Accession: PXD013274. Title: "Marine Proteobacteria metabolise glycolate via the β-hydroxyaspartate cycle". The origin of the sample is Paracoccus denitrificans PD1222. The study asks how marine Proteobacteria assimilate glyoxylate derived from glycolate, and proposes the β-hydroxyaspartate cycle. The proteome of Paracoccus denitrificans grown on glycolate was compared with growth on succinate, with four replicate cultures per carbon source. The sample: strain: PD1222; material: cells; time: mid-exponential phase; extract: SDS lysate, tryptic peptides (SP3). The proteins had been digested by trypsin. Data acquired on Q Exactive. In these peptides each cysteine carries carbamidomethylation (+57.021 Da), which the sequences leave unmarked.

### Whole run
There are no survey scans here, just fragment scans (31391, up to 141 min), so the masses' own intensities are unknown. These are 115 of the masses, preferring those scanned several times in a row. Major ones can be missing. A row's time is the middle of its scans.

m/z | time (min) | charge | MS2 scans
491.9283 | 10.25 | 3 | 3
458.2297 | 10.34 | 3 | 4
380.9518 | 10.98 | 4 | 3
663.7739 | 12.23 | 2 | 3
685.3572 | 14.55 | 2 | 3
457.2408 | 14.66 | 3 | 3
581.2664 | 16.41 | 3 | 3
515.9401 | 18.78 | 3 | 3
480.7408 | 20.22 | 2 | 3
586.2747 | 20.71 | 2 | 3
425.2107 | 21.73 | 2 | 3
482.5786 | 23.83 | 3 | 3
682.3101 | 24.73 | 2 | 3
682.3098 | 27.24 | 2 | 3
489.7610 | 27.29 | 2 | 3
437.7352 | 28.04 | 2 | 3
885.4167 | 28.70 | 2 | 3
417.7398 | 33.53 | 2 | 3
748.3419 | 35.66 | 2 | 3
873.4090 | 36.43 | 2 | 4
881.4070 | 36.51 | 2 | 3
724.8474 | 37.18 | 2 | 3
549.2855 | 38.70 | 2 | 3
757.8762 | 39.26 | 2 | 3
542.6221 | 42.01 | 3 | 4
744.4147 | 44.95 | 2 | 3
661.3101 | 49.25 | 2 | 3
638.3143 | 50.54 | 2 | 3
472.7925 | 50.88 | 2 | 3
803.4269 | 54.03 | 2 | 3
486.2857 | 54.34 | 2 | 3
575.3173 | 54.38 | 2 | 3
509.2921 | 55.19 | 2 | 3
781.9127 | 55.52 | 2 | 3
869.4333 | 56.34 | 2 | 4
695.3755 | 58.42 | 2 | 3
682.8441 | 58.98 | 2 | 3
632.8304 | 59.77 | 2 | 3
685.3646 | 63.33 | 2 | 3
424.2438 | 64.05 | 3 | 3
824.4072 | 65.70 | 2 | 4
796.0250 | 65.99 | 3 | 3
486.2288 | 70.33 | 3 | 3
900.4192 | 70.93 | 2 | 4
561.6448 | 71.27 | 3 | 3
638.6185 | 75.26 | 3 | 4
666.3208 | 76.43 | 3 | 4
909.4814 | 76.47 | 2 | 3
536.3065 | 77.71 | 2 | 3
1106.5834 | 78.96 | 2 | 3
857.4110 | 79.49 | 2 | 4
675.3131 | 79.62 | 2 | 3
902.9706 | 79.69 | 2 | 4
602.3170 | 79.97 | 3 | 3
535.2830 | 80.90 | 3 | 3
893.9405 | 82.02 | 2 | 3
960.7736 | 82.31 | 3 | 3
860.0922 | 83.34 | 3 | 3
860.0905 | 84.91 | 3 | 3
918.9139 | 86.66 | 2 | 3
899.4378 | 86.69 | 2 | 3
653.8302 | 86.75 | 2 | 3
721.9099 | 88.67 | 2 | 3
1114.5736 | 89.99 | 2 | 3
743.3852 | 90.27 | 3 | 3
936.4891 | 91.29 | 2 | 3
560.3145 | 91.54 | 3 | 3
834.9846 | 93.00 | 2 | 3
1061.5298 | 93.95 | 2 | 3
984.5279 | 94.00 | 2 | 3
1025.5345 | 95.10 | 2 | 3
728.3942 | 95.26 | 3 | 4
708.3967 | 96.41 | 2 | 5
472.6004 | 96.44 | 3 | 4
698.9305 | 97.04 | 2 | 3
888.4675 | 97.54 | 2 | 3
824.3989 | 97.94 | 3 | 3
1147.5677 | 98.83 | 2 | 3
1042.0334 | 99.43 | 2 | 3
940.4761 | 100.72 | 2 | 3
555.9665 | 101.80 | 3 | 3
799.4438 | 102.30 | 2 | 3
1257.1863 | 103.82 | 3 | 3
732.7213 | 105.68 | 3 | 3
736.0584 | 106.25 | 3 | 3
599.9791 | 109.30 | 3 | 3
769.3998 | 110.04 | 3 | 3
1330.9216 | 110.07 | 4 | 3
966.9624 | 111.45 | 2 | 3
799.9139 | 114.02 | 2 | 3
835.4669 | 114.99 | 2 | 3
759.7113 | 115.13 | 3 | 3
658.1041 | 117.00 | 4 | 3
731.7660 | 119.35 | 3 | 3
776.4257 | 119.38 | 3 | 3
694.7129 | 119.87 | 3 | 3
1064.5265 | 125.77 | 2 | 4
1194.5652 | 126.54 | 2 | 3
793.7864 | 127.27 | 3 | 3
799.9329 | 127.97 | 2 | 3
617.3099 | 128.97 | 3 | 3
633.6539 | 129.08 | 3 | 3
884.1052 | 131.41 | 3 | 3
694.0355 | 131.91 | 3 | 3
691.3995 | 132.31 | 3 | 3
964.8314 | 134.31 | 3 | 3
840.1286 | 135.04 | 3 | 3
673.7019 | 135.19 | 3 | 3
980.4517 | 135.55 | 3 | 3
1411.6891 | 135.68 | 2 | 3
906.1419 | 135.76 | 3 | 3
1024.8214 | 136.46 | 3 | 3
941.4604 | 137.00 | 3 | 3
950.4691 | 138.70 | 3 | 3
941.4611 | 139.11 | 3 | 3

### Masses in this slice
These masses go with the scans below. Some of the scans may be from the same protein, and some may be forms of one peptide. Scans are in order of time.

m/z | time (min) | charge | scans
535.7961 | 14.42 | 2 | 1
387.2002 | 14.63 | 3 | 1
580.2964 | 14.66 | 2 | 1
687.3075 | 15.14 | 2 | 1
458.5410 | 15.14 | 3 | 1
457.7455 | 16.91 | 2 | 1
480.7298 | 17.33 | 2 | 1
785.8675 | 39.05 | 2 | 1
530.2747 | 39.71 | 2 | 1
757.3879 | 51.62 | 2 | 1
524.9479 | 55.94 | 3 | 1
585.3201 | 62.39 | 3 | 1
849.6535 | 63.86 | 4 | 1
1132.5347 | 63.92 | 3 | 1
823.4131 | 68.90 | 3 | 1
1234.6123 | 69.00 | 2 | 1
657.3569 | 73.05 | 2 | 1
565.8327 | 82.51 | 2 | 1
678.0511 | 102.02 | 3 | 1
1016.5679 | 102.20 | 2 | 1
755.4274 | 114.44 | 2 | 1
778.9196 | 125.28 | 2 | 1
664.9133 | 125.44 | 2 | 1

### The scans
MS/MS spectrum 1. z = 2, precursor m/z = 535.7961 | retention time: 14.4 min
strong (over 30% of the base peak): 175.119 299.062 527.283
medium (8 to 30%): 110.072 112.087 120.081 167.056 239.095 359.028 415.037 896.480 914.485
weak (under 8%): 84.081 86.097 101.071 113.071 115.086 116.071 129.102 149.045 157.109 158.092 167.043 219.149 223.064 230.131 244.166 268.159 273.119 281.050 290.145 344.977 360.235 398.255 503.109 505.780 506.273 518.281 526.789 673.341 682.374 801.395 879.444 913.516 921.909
Peptide candidates:
1. RLQHFVDR, 0.99
Protein: Helicase domain protein (Pden_1828, A1B331)
Peak identities:
y1	175.119
p-NH3++	527.283
b7	896.480
Imm-H	110.072
Imm-R-NH3	112.087
Imm-F	120.081
y7	914.485
b4-NH3	518.281
Imm-L/I	86.097
y1-NH3	158.092
p-H2O++	526.789
b7-NH3	879.444
b5	682.374
y2-NH3	273.119
y6	801.395
y5	673.341
b4++	268.159
b3	398.255
y1-H2O	157.109
y2	290.145
Imm-Q	101.071

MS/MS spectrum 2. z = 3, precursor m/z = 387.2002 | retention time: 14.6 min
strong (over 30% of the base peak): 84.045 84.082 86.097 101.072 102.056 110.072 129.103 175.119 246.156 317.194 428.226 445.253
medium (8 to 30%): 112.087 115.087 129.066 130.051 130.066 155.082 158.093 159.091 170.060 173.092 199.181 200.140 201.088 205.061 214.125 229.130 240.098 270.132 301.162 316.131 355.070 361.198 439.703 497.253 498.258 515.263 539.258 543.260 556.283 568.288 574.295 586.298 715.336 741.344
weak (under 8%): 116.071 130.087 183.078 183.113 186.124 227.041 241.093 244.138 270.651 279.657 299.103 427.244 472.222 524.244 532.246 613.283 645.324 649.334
Peptide candidates:
1. AKWEAEQAAR, 0.98
Protein: Helicase domain protein (Pden_1828, A1B331)
Peak identities:
y3	317.194
Imm-E-H2O	84.045
y1	175.119
Imm-E	102.056
y4	445.253
y4-NH3	428.226
Imm-K-NH3	84.082
y2	246.156
Imm-Q	101.072
Imm-W	159.091
b2	200.140
b4	515.263
y1-NH3	158.093
b6	715.336
y2-NH3	229.130
y5	574.295
b5	586.298
y5-H2O	556.283
Imm-R-NH3	112.087
b5-H2O	568.288
b4-H2O	497.253
y8-NH3++	472.222
y4-H2O	427.244
b2-NH3	183.113

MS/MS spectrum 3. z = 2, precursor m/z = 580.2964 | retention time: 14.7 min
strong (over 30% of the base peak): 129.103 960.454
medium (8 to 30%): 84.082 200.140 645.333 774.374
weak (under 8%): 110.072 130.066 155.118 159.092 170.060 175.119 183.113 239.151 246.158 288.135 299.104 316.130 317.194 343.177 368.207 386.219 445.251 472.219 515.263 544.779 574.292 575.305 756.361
The same neutral mass as scan 2, at another charge and at about the same time. The peaks in common include scan 2's b2, b4, y1, y2, y3, y4 and y5.
Peptide candidates:
1. AKWEAEQAAR, 0.99
Protein: Helicase domain protein (Pden_1828, A1B331)
Peak identities:
y8	960.454
b2	200.140
y6	645.333
y7	774.374
Imm-K-NH3	84.082
b3	386.219
Imm-W	159.092
y1	175.119
y5	574.292
y4	445.251
b2-NH3	183.113
y9++	544.779
y8-NH3++	472.219
y7-H2O	756.361
internal-WE	316.130
internal-WE-CO	288.135
y3	317.194
y2	246.158
b3-H2O	368.207
b4	515.263

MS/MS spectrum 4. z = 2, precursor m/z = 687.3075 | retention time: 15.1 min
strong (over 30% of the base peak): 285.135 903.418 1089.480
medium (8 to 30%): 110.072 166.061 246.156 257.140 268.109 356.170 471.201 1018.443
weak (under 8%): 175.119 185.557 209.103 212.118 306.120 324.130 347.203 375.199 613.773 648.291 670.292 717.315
Peptide candidates:
1. FHADPSATGDEAR, 0.99
Protein: Helicase domain protein (Pden_1828, A1B331)
Peak identities:
b2	285.135
y9	903.418
y11	1089.480
b4	471.201
b3	356.170
a2	257.140
y10	1018.443
y2	246.156
Imm-H	110.072
y12++	613.773
internal-HAD	324.130
internal-HA	209.103
y3	375.199
y1	175.119
y6	648.291

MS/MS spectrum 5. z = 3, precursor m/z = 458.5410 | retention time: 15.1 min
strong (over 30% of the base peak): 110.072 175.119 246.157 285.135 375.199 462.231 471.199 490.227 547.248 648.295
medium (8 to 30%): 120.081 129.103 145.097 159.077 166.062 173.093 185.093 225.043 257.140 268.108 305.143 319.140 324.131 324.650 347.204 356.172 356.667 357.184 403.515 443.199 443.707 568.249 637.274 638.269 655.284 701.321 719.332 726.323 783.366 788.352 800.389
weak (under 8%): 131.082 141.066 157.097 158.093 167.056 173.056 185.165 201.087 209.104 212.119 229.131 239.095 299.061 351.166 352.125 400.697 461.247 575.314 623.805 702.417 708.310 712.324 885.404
The same neutral mass as scan 4, in a different charge state and at about the same time. Recurring here: that scan's b2, b3, b4, y1, y2, y3 and y6.
Peptide candidates:
1. FHADPSATGDEAR, 0.99
Protein: Helicase domain protein (Pden_1828, A1B331)
Peak identities:
y5	547.248
b2	285.135
b4	471.199
y2	246.157
y6	648.295
y3	375.199
y1	175.119
y4	490.227
Imm-H	110.072
b6-H2O	637.274
b3	356.172
internal-HAD	324.131
b6	655.284
y7-H2O	701.321
y7	719.332
Imm-F	120.081
b7	726.323
internal-SA	159.077
a2	257.140
y8-H2O	788.352
y6++	324.650
internal-AT	173.093
b6-H2O++	319.140
b5	568.249
internal-PS	185.093
internal-AT-CO	145.097
y7-H2O++	351.166
y2-NH3	229.131
y1-NH3	158.093
internal-HA	209.104
b7-H2O	708.310
y9-H2O	885.404
internal-SA-H2O	141.066
internal-EA	201.087
internal-GD	173.056
internal-SA-CO	131.082
internal-PS-CO	157.097

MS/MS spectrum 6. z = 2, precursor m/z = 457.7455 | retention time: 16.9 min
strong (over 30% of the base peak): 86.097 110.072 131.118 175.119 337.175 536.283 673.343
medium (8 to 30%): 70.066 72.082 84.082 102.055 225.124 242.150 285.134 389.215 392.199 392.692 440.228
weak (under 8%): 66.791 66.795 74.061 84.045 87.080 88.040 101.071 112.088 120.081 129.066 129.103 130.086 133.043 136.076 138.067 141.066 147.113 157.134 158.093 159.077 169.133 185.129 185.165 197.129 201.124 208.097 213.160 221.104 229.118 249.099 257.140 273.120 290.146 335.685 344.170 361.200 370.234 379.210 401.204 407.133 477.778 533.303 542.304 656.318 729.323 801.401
Compared with scan 1, this peptide measures about 156.10 Da lighter. Shared peaks include that scan's y1, y2, y5 and y6. Moved by the same mass: scan 1's b3 to 242.150 (b2 here).
Peptide candidates:
1. LQHFVDR, 0.99
Protein: Helicase domain protein (Pden_1828, A1B331)
Peak identities:
Imm-L/I	86.097
y5++	337.175
Imm-H	110.072
y5	673.343
y1	175.119
y4	536.283
Imm-V	72.082
y6-NH3++	392.692
y6-H2O++	392.199
y3	389.215
b2	242.150
b2-NH3	225.124
internal-HF	285.134
Imm-Q-NH3	84.045
y2	290.146
b3	379.210
Imm-F	120.081
internal-HF-CO	257.140
Imm-Q	101.071
Imm-R-NH3	112.088
y5-NH3	656.318
Imm-D	88.040
y1-NH3	158.093
y6++	401.204
y2-NH3	273.120
y6	801.401
b3-H2O	361.200

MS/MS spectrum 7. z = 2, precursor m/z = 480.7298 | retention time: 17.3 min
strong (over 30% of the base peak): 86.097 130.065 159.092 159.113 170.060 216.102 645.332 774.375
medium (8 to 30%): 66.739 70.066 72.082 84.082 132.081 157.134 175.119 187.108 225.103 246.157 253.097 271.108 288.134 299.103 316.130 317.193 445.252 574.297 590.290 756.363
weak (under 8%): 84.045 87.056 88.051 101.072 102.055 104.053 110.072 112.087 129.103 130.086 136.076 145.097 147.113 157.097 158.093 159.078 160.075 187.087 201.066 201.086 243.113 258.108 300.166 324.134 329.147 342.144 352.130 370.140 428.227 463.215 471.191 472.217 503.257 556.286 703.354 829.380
Against scan 3, this peptide measures about 199.13 Da lighter. The peaks in common include scan 3's y1, y2, y3, y4, y5, y6 and y7. Moved by the same mass: that scan's b4 to 316.130 (b2 here).
Peptide candidates:
1. WEAEQAAR, 0.99
Protein: Helicase domain protein (Pden_1828, A1B331)
Peak identities:
y6	645.332
Imm-W	159.092
y7	774.375
y4	445.252
y1	175.119
y5	574.297
a2	288.134
y7-H2O	756.363
b2	316.130
y3	317.193
y2	246.157
Imm-E-H2O	84.045
y4-NH3	428.227
y1-NH3	158.093
Imm-Q	101.072
Imm-E	102.055
Imm-R-NH3	112.087
p-NH3++	472.217
internal-AEQ	329.147
internal-EA	201.086
y5-H2O	556.286
y3-NH3	300.166
internal-EQ	258.108

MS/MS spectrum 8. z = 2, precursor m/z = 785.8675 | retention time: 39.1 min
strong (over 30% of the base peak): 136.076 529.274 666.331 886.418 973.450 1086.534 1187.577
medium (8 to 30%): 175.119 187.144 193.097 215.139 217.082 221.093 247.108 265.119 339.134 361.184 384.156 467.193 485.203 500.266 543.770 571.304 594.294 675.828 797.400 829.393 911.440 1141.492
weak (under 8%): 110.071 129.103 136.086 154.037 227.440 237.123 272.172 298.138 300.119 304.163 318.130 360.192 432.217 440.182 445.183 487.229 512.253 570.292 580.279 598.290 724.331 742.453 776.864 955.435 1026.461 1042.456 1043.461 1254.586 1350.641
Peptide candidates:
1. GYYTLSGYHPAGER, 0.99
Protein: Helicase domain protein (Pden_1828, A1B331)
Peak identities:
Imm-Y	136.076
y9	973.450
y5	529.274
y8	886.418
y10	1086.534
y6	666.331
y11	1187.577
b2	221.093
a2	193.097
b4-H2O	467.193
b4	485.203
b3	384.156
internal-YT	265.119
y1	175.119
internal-TL-CO	187.144
y11++	594.294
y12++	675.828
internal-YT-H2O	247.108
internal-TL	215.139
y10++	543.770
y7	829.393
y3	361.184
y9++	487.229
y12	1350.641
b9 isotope	1043.461
internal-YT-CO	237.123
b9	1042.456
Imm-H	110.071
b7-H2O	724.331
b5-H2O	580.279
p-H2O++	776.864
y9-H2O	955.435
y2	304.163
a5	570.292
y4	432.217
internal-SGYH	445.183
b5	598.290

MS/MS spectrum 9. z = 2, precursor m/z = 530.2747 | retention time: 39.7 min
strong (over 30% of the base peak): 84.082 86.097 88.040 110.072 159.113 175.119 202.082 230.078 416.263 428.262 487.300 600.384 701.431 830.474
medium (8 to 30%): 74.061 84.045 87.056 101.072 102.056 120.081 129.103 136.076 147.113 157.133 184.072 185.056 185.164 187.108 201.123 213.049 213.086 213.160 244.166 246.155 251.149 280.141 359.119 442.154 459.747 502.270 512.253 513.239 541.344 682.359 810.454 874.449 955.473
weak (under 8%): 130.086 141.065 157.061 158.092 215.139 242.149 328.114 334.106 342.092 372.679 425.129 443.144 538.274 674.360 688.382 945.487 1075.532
Peptide candidates:
1. NDETLAGLAR, 0.99
Protein: Helicase domain protein (Pden_1828, A1B331)
Peak identities:
Imm-L/I	86.097
y5	487.300
b2	230.078
y7	701.431
y4	416.263
y6	600.384
y1	175.119
a2	202.082
y8	830.474
Imm-D	88.040
a1	87.056
Imm-E	102.056
b3	359.119
b4-H2O	442.154
y2	246.155
Imm-E-H2O	84.045
Imm-T	74.061
b2-NH3	213.049
b4-NH3	443.144
y1-NH3	158.092
internal-TL	215.139
b3-NH3	342.092
internal-LAG	242.149
Probable second peptide in the scan: SVDAM[Oxidation]IPVGR, charge 2, m/z 530.78; its peaks: b2 187.108, y4 428.262, y5 541.344, y6 688.382, y8 874.449

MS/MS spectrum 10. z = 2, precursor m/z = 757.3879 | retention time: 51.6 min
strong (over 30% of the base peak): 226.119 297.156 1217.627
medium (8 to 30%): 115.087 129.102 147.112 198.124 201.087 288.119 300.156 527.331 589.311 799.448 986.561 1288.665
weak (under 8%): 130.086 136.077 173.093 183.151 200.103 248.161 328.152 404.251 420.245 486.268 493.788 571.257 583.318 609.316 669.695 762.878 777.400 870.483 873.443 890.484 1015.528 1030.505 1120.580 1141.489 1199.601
Peptide candidates:
1. PQAPTEIDLETATK, 0.90
Peak identities:
b2	226.119
b3	297.156
y11	1217.627
y1-H2O	129.102
y1	147.112
y12	1288.665
a2	198.124
y4	420.245
y1-NH3	130.086
y7	777.400
y2	248.161
y10	1120.580
y11++	609.316
internal-TA	173.093
internal-PTE	328.152
y8	890.484
internal-QA	200.103

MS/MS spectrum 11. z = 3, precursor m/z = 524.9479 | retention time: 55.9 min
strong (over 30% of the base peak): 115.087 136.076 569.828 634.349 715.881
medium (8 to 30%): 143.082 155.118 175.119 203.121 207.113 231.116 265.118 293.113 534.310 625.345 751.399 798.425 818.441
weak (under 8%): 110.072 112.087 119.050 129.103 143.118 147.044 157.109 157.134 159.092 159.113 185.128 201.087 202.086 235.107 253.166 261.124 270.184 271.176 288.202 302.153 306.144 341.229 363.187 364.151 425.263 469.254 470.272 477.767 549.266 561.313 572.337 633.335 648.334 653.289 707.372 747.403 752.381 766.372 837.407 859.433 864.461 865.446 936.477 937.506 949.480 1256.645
Peptide candidates:
1. AAYEALRPEFHLR, 0.99
Protein: Helicase domain protein (Pden_1828, A1B331)
Peak identities:
Imm-Y	136.076
y11++	715.881
y10++	634.349
y9++	569.828
a2	115.087
y1	175.119
y12++	751.399
b2	143.082
y6	798.425
internal-YE-CO	265.118
y8++	534.310
internal-AY-CO	207.113
internal-YE	293.113
y10-H2O++	625.345
Imm-H	110.072
internal-AL-CO	157.134
internal-AYE	364.151
y7++	477.767
y11-NH3++	707.372
internal-AY	235.107
internal-AL	185.128
b3	306.144
y9-NH3++	561.313
y2	288.202
y7-NH3	937.506
internal-EA	201.087
Imm-R-NH3	112.087
internal-EALR	470.272
y2-NH3	271.176
y7-NH3++	469.254
y3	425.263
y1-H2O	157.109
internal-ALR	341.229

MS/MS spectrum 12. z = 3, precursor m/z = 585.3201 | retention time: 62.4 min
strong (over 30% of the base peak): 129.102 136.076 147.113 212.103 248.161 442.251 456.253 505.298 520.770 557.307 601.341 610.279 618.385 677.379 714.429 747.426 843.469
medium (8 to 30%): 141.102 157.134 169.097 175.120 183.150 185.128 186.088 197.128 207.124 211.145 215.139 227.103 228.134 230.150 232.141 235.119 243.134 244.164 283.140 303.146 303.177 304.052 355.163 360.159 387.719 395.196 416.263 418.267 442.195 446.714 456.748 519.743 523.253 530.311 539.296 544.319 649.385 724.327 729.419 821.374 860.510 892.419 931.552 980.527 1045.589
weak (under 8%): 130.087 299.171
Peptide candidates:
1. YRPLFPHELGQIAGR, 0.99
Protein: Helicase domain protein (Pden_1828, A1B331)
Peak identities:
b5	677.379
y7	714.429
y6	601.341
y8	843.469
b7++	456.253
b8++	520.770
Imm-Y	136.076
b2-NH3	303.146
y1	175.120
b4	530.311
b6++	387.719
y4	416.263
y10++	539.296
y5	544.319
y3	303.177
a5	649.385
y2	232.141
y9	980.527
internal-LGQ	299.171
Probable second peptide in the scan: PAPEQSPNAIEISGLTK, charge 3, m/z 584.64; its peaks: y1 147.113, b2 169.097, y2 248.161, b4 395.196, y4 418.267, y5 505.298, b5 523.253, y6 618.385, y7 747.426, y8 860.510, b9 892.419, y9 931.552, y10 1045.589

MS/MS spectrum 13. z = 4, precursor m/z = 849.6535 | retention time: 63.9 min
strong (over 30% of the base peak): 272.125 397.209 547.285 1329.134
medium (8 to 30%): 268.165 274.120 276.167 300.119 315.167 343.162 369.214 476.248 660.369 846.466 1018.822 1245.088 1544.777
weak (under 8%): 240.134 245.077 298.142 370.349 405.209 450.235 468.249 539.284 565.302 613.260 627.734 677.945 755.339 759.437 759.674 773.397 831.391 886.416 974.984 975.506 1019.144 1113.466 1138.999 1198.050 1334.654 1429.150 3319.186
Peptide candidates:
1. AEAAPVAEPAPEEADHEHPLTEEESVLAAETR, 0.90
Protein: Helicase domain protein (Pden_1828, A1B331)
Peak identities:
b3	272.125
internal-PVAE	397.209
y24++	1329.134
y5	547.285
y6	660.369
b4	343.162
internal-APV	268.165
y4	476.248
a4	315.167
y22++	1245.088
y2	276.167
y14	1544.777
y8	846.466
y24+++	886.416
y26++	1429.150
internal-AEP	298.142
y7	759.437
y12	1334.654
b6	539.284
internal-PVAEPA	565.302
internal-AAP	240.134
y9	975.506
y3	405.209

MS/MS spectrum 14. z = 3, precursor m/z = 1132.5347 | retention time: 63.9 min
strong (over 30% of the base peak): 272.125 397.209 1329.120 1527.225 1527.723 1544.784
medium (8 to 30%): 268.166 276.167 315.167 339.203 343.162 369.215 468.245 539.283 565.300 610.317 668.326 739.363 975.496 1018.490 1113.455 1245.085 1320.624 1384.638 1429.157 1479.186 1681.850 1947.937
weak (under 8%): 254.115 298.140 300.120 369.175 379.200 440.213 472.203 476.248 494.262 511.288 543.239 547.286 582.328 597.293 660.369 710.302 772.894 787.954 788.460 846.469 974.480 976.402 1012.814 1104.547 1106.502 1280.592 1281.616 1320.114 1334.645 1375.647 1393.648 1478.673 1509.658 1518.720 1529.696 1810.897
Same neutral mass as scan 13, in a different charge state and at about the same time. The peaks in common include scan 13's y5, y6, y8, y12, y14, y22++, y24++ and y26++.
Peptide candidates:
1. AEAAPVAEPAPEEADHEHPLTEEESVLAAETR, 0.99
Protein: Helicase domain protein (Pden_1828, A1B331)
Peak identities:
y24++	1329.120
b3	272.125
y28++ isotope	1527.723
internal-PVAE	397.209
y28++	1527.225
y14	1544.784
b4	343.162
internal-APV	268.166
y22++	1245.085
y26++	1429.157
b6	539.283
b8	739.363
y25-H2O++	1384.638
y2	276.167
b7	610.317
a4	315.167
y24-NH3++	1320.624
y15	1681.850
internal-AAPV	339.203
internal-PVAEPA	565.300
y17	1947.937
internal-AEP	298.140
y25++	1393.648
y5	547.286
y6	660.369
b5	440.213
y10	1104.547
y23++	1280.592
y12	1334.645
y8	846.469
y17++	974.480
y14++	772.894
a6	511.288
y4	476.248
internal-PVAEP	494.262
y28-NH3++	1518.720
y16	1810.897
b3-H2O	254.115
y24-H2O++	1320.114
a7	582.328
internal-EAAP	369.175

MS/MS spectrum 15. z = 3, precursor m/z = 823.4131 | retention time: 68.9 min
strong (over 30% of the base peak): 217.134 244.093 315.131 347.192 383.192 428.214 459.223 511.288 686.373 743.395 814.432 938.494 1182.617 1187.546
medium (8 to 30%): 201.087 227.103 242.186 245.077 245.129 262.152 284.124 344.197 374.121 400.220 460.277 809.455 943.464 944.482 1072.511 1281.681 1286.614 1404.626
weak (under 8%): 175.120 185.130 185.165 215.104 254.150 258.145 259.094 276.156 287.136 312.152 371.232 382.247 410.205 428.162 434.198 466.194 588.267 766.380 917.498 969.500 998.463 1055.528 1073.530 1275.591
Peptide candidates:
1. GGEALKPGVEPFVDEEAGPEIAEK, 0.99
Protein: Helicase domain protein (Pden_1828, A1B331)
Peak identities:
y7	743.395
b10	938.494
y8	814.432
y11	1187.546
y3	347.192
b5	428.214
internal-PF-CO	217.134
y6	686.373
b4	315.131
internal-PGVE	383.192
b12	1182.617
b3	244.093
internal-PFVD	459.223
internal-PF	245.129
a5	400.220
internal-GPE	284.124
internal-DE	245.077
y10	1072.511
b9	809.455
internal-EP	227.103
internal-PFV	344.197
y12	1286.614
internal-EA	201.087
internal-LK	242.186
b13	1281.681
y4	460.277
internal-DEE	374.121
y2-H2O	258.145
internal-KPGV	382.247
y2	276.156
internal-PGV	254.150
internal-PFVDE	588.267
internal-VD	215.104
internal-EE	259.094
a4	287.136
b5-H2O	410.205
internal-AL	185.130

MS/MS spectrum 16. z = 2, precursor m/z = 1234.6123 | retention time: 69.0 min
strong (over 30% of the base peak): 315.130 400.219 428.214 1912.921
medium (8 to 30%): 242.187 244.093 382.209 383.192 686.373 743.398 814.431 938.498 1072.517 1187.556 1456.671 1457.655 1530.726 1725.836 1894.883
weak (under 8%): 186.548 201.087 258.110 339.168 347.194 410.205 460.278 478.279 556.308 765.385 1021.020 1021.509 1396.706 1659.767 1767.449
Same neutral mass as scan 15, in a different charge state and at about the same time. Recurring here: scan 15's b10, y3, y4, y6, y7, y8, y10 and y11.
Peptide candidates:
1. GGEALKPGVEPFVDEEAGPEIAEK, 0.99
Protein: Helicase domain protein (Pden_1828, A1B331)
Peak identities:
y18	1912.921
b4	315.130
b5	428.214
a5	400.219
y14	1530.726
internal-PGVE	383.192
internal-LK	242.187
b10	938.498
y7	743.398
b3	244.093
y6	686.373
y11	1187.556
y10	1072.517
b17	1725.836
y8	814.431
y3	347.194
b14	1396.706
y15	1659.767
y19++	1021.020
b6	556.308
internal-EA	201.087
y4	460.278
b5-H2O	410.205
internal-GEA	258.110

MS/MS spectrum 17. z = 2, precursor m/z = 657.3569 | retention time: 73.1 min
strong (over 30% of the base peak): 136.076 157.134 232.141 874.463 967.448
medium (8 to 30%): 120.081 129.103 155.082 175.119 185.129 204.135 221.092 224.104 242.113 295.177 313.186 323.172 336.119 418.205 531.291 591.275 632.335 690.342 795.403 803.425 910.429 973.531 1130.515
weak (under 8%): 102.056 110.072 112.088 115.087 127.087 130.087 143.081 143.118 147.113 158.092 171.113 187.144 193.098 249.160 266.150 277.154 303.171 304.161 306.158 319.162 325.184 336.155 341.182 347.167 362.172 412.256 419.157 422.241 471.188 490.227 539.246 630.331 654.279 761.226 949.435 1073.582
Peptide candidates:
1. GPSVVALVTGEER, 0.99
Protein: Helicase domain protein (Pden_1828, A1B331)
Peak identities:
y8	874.463
y9	973.531
y7	803.425
y6	690.342
y1	175.119
b4-H2O	323.172
b2	155.082
b3-H2O	224.104
y5	591.275
a4	313.186
b3	242.113
a2	127.087
y4	490.227
y2	304.161
b5-H2O	422.241
b4	341.182
Imm-E	102.056
y1-NH3	158.092
Imm-R-NH3	112.088

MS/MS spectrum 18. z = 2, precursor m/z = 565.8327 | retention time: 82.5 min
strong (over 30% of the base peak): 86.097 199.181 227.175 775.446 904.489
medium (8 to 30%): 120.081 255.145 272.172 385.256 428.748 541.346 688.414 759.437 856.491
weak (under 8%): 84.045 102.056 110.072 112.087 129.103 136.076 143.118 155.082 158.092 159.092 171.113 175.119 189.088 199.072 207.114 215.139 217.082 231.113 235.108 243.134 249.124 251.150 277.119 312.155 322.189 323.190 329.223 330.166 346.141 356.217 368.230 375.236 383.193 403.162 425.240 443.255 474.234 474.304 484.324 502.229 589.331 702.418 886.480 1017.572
Peptide candidates:
1. LLESFGVLPR, 0.99
Protein: Helicase domain protein (Pden_1828, A1B331)
Peak identities:
Imm-L/I	86.097
a2	199.181
y8	904.489
b2	227.175
y7	775.446
y5	541.346
y6	688.414
y2	272.172
y3	385.256
Imm-F	120.081
y2-NH3	255.145
y1	175.119
internal-LE	243.134
y9	1017.572
y8-H2O	886.480
y4	484.324
internal-LE-CO	215.139
b3	356.217
Imm-E	102.056
y3-NH3	368.230
internal-ES-H2O	199.072
internal-ES	217.082
internal-LES	330.166
Imm-E-H2O	84.045
internal-LES-H2O	312.155
internal-SF-CO	207.114
b4-H2O	425.240
b4	443.255
Imm-R-NH3	112.087
internal-ES-CO	189.088
internal-SF	235.108
y1-NH3	158.092
Probable second peptide in the scan: EFPGLDVSLR, charge 2, m/z 566.80; its peaks: b2 277.119, y3 375.236, y4 474.304, y5 589.331, y6 702.418, y7 759.437, y8 856.491

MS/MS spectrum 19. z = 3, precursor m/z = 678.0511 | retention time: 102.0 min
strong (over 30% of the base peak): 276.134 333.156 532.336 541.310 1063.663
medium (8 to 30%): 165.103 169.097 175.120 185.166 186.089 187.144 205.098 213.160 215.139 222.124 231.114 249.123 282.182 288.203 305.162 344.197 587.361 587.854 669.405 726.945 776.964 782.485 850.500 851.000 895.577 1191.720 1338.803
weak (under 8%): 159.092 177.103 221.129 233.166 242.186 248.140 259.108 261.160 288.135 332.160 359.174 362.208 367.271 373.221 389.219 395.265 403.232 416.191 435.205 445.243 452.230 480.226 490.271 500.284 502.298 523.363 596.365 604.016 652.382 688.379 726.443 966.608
Peptide candidates:
1. FGQFTIFQPALLKPAPTR, 0.99
Protein: Helicase domain protein (Pden_1828, A1B331)
Peak identities:
y10	1063.663
y5	541.310
b3	333.156
y10++	532.336
internal-QF	276.134
y6	669.405
y11-NH3++	587.854
b2	205.098
internal-FTI-H2O	344.197
internal-TI-CO	187.144
y7	782.485
y14++	776.964
internal-PAL	282.182
internal-TI	215.139
a3	305.162
internal-GQ	186.089
y8	895.577
internal-FT-H2O	231.114
y11	1191.720
y15++ isotope	851.000
y1	175.120
y13++ isotope	726.945
y12	1338.803
y11-H2O++	587.361
internal-PA	169.097
y15++	850.500
internal-FT	249.123
internal-QF-CO	248.140
internal-FTI	362.208
internal-PALL	395.265
internal-IF	261.160
y13++	726.443
a2	177.103
a4	452.230
y9	966.608
b4	480.226
internal-IF-CO	233.166
internal-LK	242.186
internal-IFQ	389.219
y6-NH3	652.382
internal-PALLK	523.363
y3	373.221
y11++	596.365
internal-FT-CO	221.129

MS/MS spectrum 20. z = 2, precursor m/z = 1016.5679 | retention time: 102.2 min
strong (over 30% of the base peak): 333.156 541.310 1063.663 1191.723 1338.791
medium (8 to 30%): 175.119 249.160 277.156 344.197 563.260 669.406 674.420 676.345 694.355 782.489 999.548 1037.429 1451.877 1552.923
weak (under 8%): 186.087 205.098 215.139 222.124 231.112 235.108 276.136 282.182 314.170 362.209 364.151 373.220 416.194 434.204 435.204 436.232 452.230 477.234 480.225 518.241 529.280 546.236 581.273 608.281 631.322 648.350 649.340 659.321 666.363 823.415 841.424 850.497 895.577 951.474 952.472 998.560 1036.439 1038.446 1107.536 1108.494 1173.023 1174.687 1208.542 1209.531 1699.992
Same neutral mass as scan 19, in a different charge state and at about the same time. Recurring here: that scan's y5, y6, y7, y8, y10, y11, y12 and y15++.
Peptide candidates:
1. FGQFTIFQPALLKPAPTR, 0.90
Protein: Helicase domain protein (Pden_1828, A1B331)
Peak identities:
y10	1063.663
y12	1338.791
y5	541.310
b3	333.156
y11	1191.723
y13	1451.877
y14	1552.923
b6-H2O	676.345
b5-H2O	563.260
y6	669.406
y1	175.119
internal-FTI-H2O	344.197
y7	782.489
b6	694.355
y3	373.220
b5	581.273
b4	480.225
a4	452.230
internal-QF	276.136
b7-H2O	823.415
y11-NH3	1174.687
y15	1699.992
b2	205.098
internal-GQ	186.087
internal-TI	215.139
a6	666.363
b7	841.424
b8-H2O isotope	952.472
internal-PAL	282.182
y8	895.577
b8-H2O	951.474
internal-GQFT	434.204
internal-FTI	362.209
y15++	850.497

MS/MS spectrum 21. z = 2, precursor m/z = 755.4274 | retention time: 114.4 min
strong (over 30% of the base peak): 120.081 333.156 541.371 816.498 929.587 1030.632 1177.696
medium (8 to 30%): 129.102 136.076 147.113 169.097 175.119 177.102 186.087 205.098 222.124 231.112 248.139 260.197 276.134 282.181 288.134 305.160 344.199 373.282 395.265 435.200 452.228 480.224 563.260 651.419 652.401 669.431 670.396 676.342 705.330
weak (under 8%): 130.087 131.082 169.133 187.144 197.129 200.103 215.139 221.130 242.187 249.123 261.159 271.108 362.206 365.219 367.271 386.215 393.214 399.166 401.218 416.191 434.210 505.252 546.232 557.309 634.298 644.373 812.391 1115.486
Against scan 20, this peptide measures about 522.28 Da lighter. The peaks in common include scan 20's b2, b3 and b4. Moved by the same mass: that scan's y10 to 541.371 (y5 here), y11 to 669.431 (y6 here), y12 to 816.498 (y7 here), y13 to 929.587 (y8 here), y14 to 1030.632 (y9 here).
Peptide candidates:
1. FGQFTIFQPALLK, 0.99
Protein: Helicase domain protein (Pden_1828, A1B331)
Peak identities:
y5	541.371
Imm-F	120.081
b3	333.156
y7	816.498
y9	1030.632
y8	929.587
y10	1177.696
internal-GQ	186.087
b2	205.098
y2	260.197
internal-PAL	282.181
y1	147.113
y6-NH3	652.401
internal-QF	276.134
internal-PALL	395.265
internal-PA	169.097
a3	305.160
y1-H2O	129.102
internal-QF-CO	248.139
internal-FT-H2O	231.112
y3	373.282
internal-FTI-H2O	344.199
a4	452.228
b5-H2O	563.260
b6-H2O	676.342
a2	177.102
y6	669.431
b4	480.224
y1-NH3	130.087
internal-TI	215.139
internal-TI-CO	187.144
internal-FT	249.123
internal-FTI	362.206
internal-TI-H2O	197.129
y11-H2O++	644.373
internal-FT-CO	221.130
y2-H2O	242.187
internal-IF	261.159

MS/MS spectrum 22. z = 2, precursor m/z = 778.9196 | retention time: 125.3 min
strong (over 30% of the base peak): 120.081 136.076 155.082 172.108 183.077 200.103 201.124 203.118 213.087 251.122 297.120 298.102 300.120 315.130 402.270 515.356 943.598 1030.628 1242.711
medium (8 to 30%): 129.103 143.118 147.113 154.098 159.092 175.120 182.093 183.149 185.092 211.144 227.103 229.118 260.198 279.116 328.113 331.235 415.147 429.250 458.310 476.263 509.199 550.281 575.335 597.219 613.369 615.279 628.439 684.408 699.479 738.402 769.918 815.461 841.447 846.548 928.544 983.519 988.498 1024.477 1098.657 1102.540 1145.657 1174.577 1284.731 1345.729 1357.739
Peptide candidates:
1. QADPDSPFAILAALK, 0.99
Protein: Helicase domain protein (Pden_1828, A1B331)
Peak identities:
b3-H2O	297.120
y9	943.598
y12	1242.711
internal-DP	213.087
internal-PDS	300.120
b2-NH3	183.077
b2	200.103
b3	315.130
a2	172.108
y10	1030.628
y5	515.356
Imm-F	120.081
b3-NH3	298.102
y4	402.270
p-H2O++	769.918
y1	147.113
y1-H2O	129.103
b2-H2O	182.093
y2	260.198
internal-DPD	328.113
y6	628.439
y3	331.235
internal-SP	185.092
y7	699.479
b5-H2O	509.199
y13	1357.739
y11	1145.657
internal-PDSPFA	615.279
internal-DPDS	415.147
b6-NH3	597.219
y8	846.548
internal-PFAILA	613.369
b10-H2O	1024.477
internal-PFAI	429.250
Probable second peptide in the scan: DIMGGICEIGIANSYYVGLMR, charge 3, m/z 778.04; its peaks: y1 175.120, b2 229.118, y4 476.263, y5 575.335, y6 738.402, y8 988.498, y9 1102.540

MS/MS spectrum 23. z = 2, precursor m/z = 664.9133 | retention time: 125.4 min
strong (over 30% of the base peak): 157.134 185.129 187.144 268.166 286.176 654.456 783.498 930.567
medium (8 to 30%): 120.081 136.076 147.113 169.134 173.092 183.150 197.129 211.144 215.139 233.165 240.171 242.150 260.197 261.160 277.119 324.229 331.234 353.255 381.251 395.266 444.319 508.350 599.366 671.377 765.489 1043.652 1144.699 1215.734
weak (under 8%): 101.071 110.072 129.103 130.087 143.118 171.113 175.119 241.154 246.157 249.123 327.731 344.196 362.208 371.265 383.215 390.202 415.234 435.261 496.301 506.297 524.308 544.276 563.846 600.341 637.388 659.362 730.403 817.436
Peptide candidates:
1. IATLFEPLLALK, 0.99
Protein: Helicase domain protein (Pden_1828, A1B331)
Peak identities:
y8	930.567
b2	185.129
y6	654.456
internal-TL-CO	187.144
b3-H2O	268.166
a2	157.134
b3	286.176
y7	783.498
internal-TL	215.139
y10	1144.699
y3	331.234
Imm-F	120.081
internal-PLLA	395.266
y9	1043.652
y4	444.319
y1	147.113
internal-FE	277.119
y7-H2O	765.489
internal-PLL	324.229
b4-H2O	381.251
y2	260.197
internal-LF	261.160
internal-AT	173.092
internal-PL	211.144
internal-TL-H2O	197.129
y11-H2O++	599.366
internal-PLLAL	508.350
y11	1215.734
internal-PL-CO	183.150
internal-LF-CO	233.165
y1-NH3	130.087
y1-H2O	129.103
internal-TLF	362.208
internal-TLF-H2O	344.196
internal-FE-CO	249.123
y10-H2O++	563.846
y6++	327.731
internal-LFE	390.202

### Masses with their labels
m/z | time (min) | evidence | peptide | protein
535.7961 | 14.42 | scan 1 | RLQHFVDR | Helicase domain protein (A1B331)
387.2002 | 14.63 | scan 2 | AKWEAEQAAR | Helicase domain protein (A1B331)
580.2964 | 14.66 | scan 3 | AKWEAEQAAR | Helicase domain protein (A1B331)
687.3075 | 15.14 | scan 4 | FHADPSATGDEAR | Helicase domain protein (A1B331)
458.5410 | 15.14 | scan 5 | FHADPSATGDEAR | Helicase domain protein (A1B331)
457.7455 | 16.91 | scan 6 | LQHFVDR | Helicase domain protein (A1B331)
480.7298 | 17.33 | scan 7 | WEAEQAAR | Helicase domain protein (A1B331)
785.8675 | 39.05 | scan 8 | GYYTLSGYHPAGER | Helicase domain protein (A1B331)
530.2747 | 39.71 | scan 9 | NDETLAGLAR | Helicase domain protein (A1B331)
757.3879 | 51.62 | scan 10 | PQAPTEIDLETATK | -
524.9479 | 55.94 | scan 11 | AAYEALRPEFHLR | Helicase domain protein (A1B331)
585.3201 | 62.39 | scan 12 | YRPLFPHELGQIAGR | Helicase domain protein (A1B331)
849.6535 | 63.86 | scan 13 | AEAAPVAEPAPEEADHEHPLTEEESVLAAETR | Helicase domain protein (A1B331)
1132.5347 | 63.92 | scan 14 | AEAAPVAEPAPEEADHEHPLTEEESVLAAETR | Helicase domain protein (A1B331)
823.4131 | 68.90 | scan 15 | GGEALKPGVEPFVDEEAGPEIAEK | Helicase domain protein (A1B331)
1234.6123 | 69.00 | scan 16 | GGEALKPGVEPFVDEEAGPEIAEK | Helicase domain protein (A1B331)
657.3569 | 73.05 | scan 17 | GPSVVALVTGEER | Helicase domain protein (A1B331)
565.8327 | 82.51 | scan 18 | LLESFGVLPR | Helicase domain protein (A1B331)
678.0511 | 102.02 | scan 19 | FGQFTIFQPALLKPAPTR | Helicase domain protein (A1B331)
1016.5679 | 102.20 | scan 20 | FGQFTIFQPALLKPAPTR | Helicase domain protein (A1B331)
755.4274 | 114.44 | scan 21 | FGQFTIFQPALLK | Helicase domain protein (A1B331)
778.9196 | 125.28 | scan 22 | QADPDSPFAILAALK | Helicase domain protein (A1B331)
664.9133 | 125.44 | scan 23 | IATLFEPLLALK | Helicase domain protein (A1B331)

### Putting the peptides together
- Scans 1, 2, 3, 4, 5, 6, 7, 8, 9, 11, 12, 13, 14, 15, 16, 17, 18, 19, 20, 21, 22 and 23: 17 peptides of Helicase domain protein (Pden_1828, A1B331). These scans cover residues 54-66, 246-260, 507-519, 524-536, 569-592, 596-603, 605-626, 632-641, 666-683, 718-731, 792-833 and 958-972 of its 975 residues.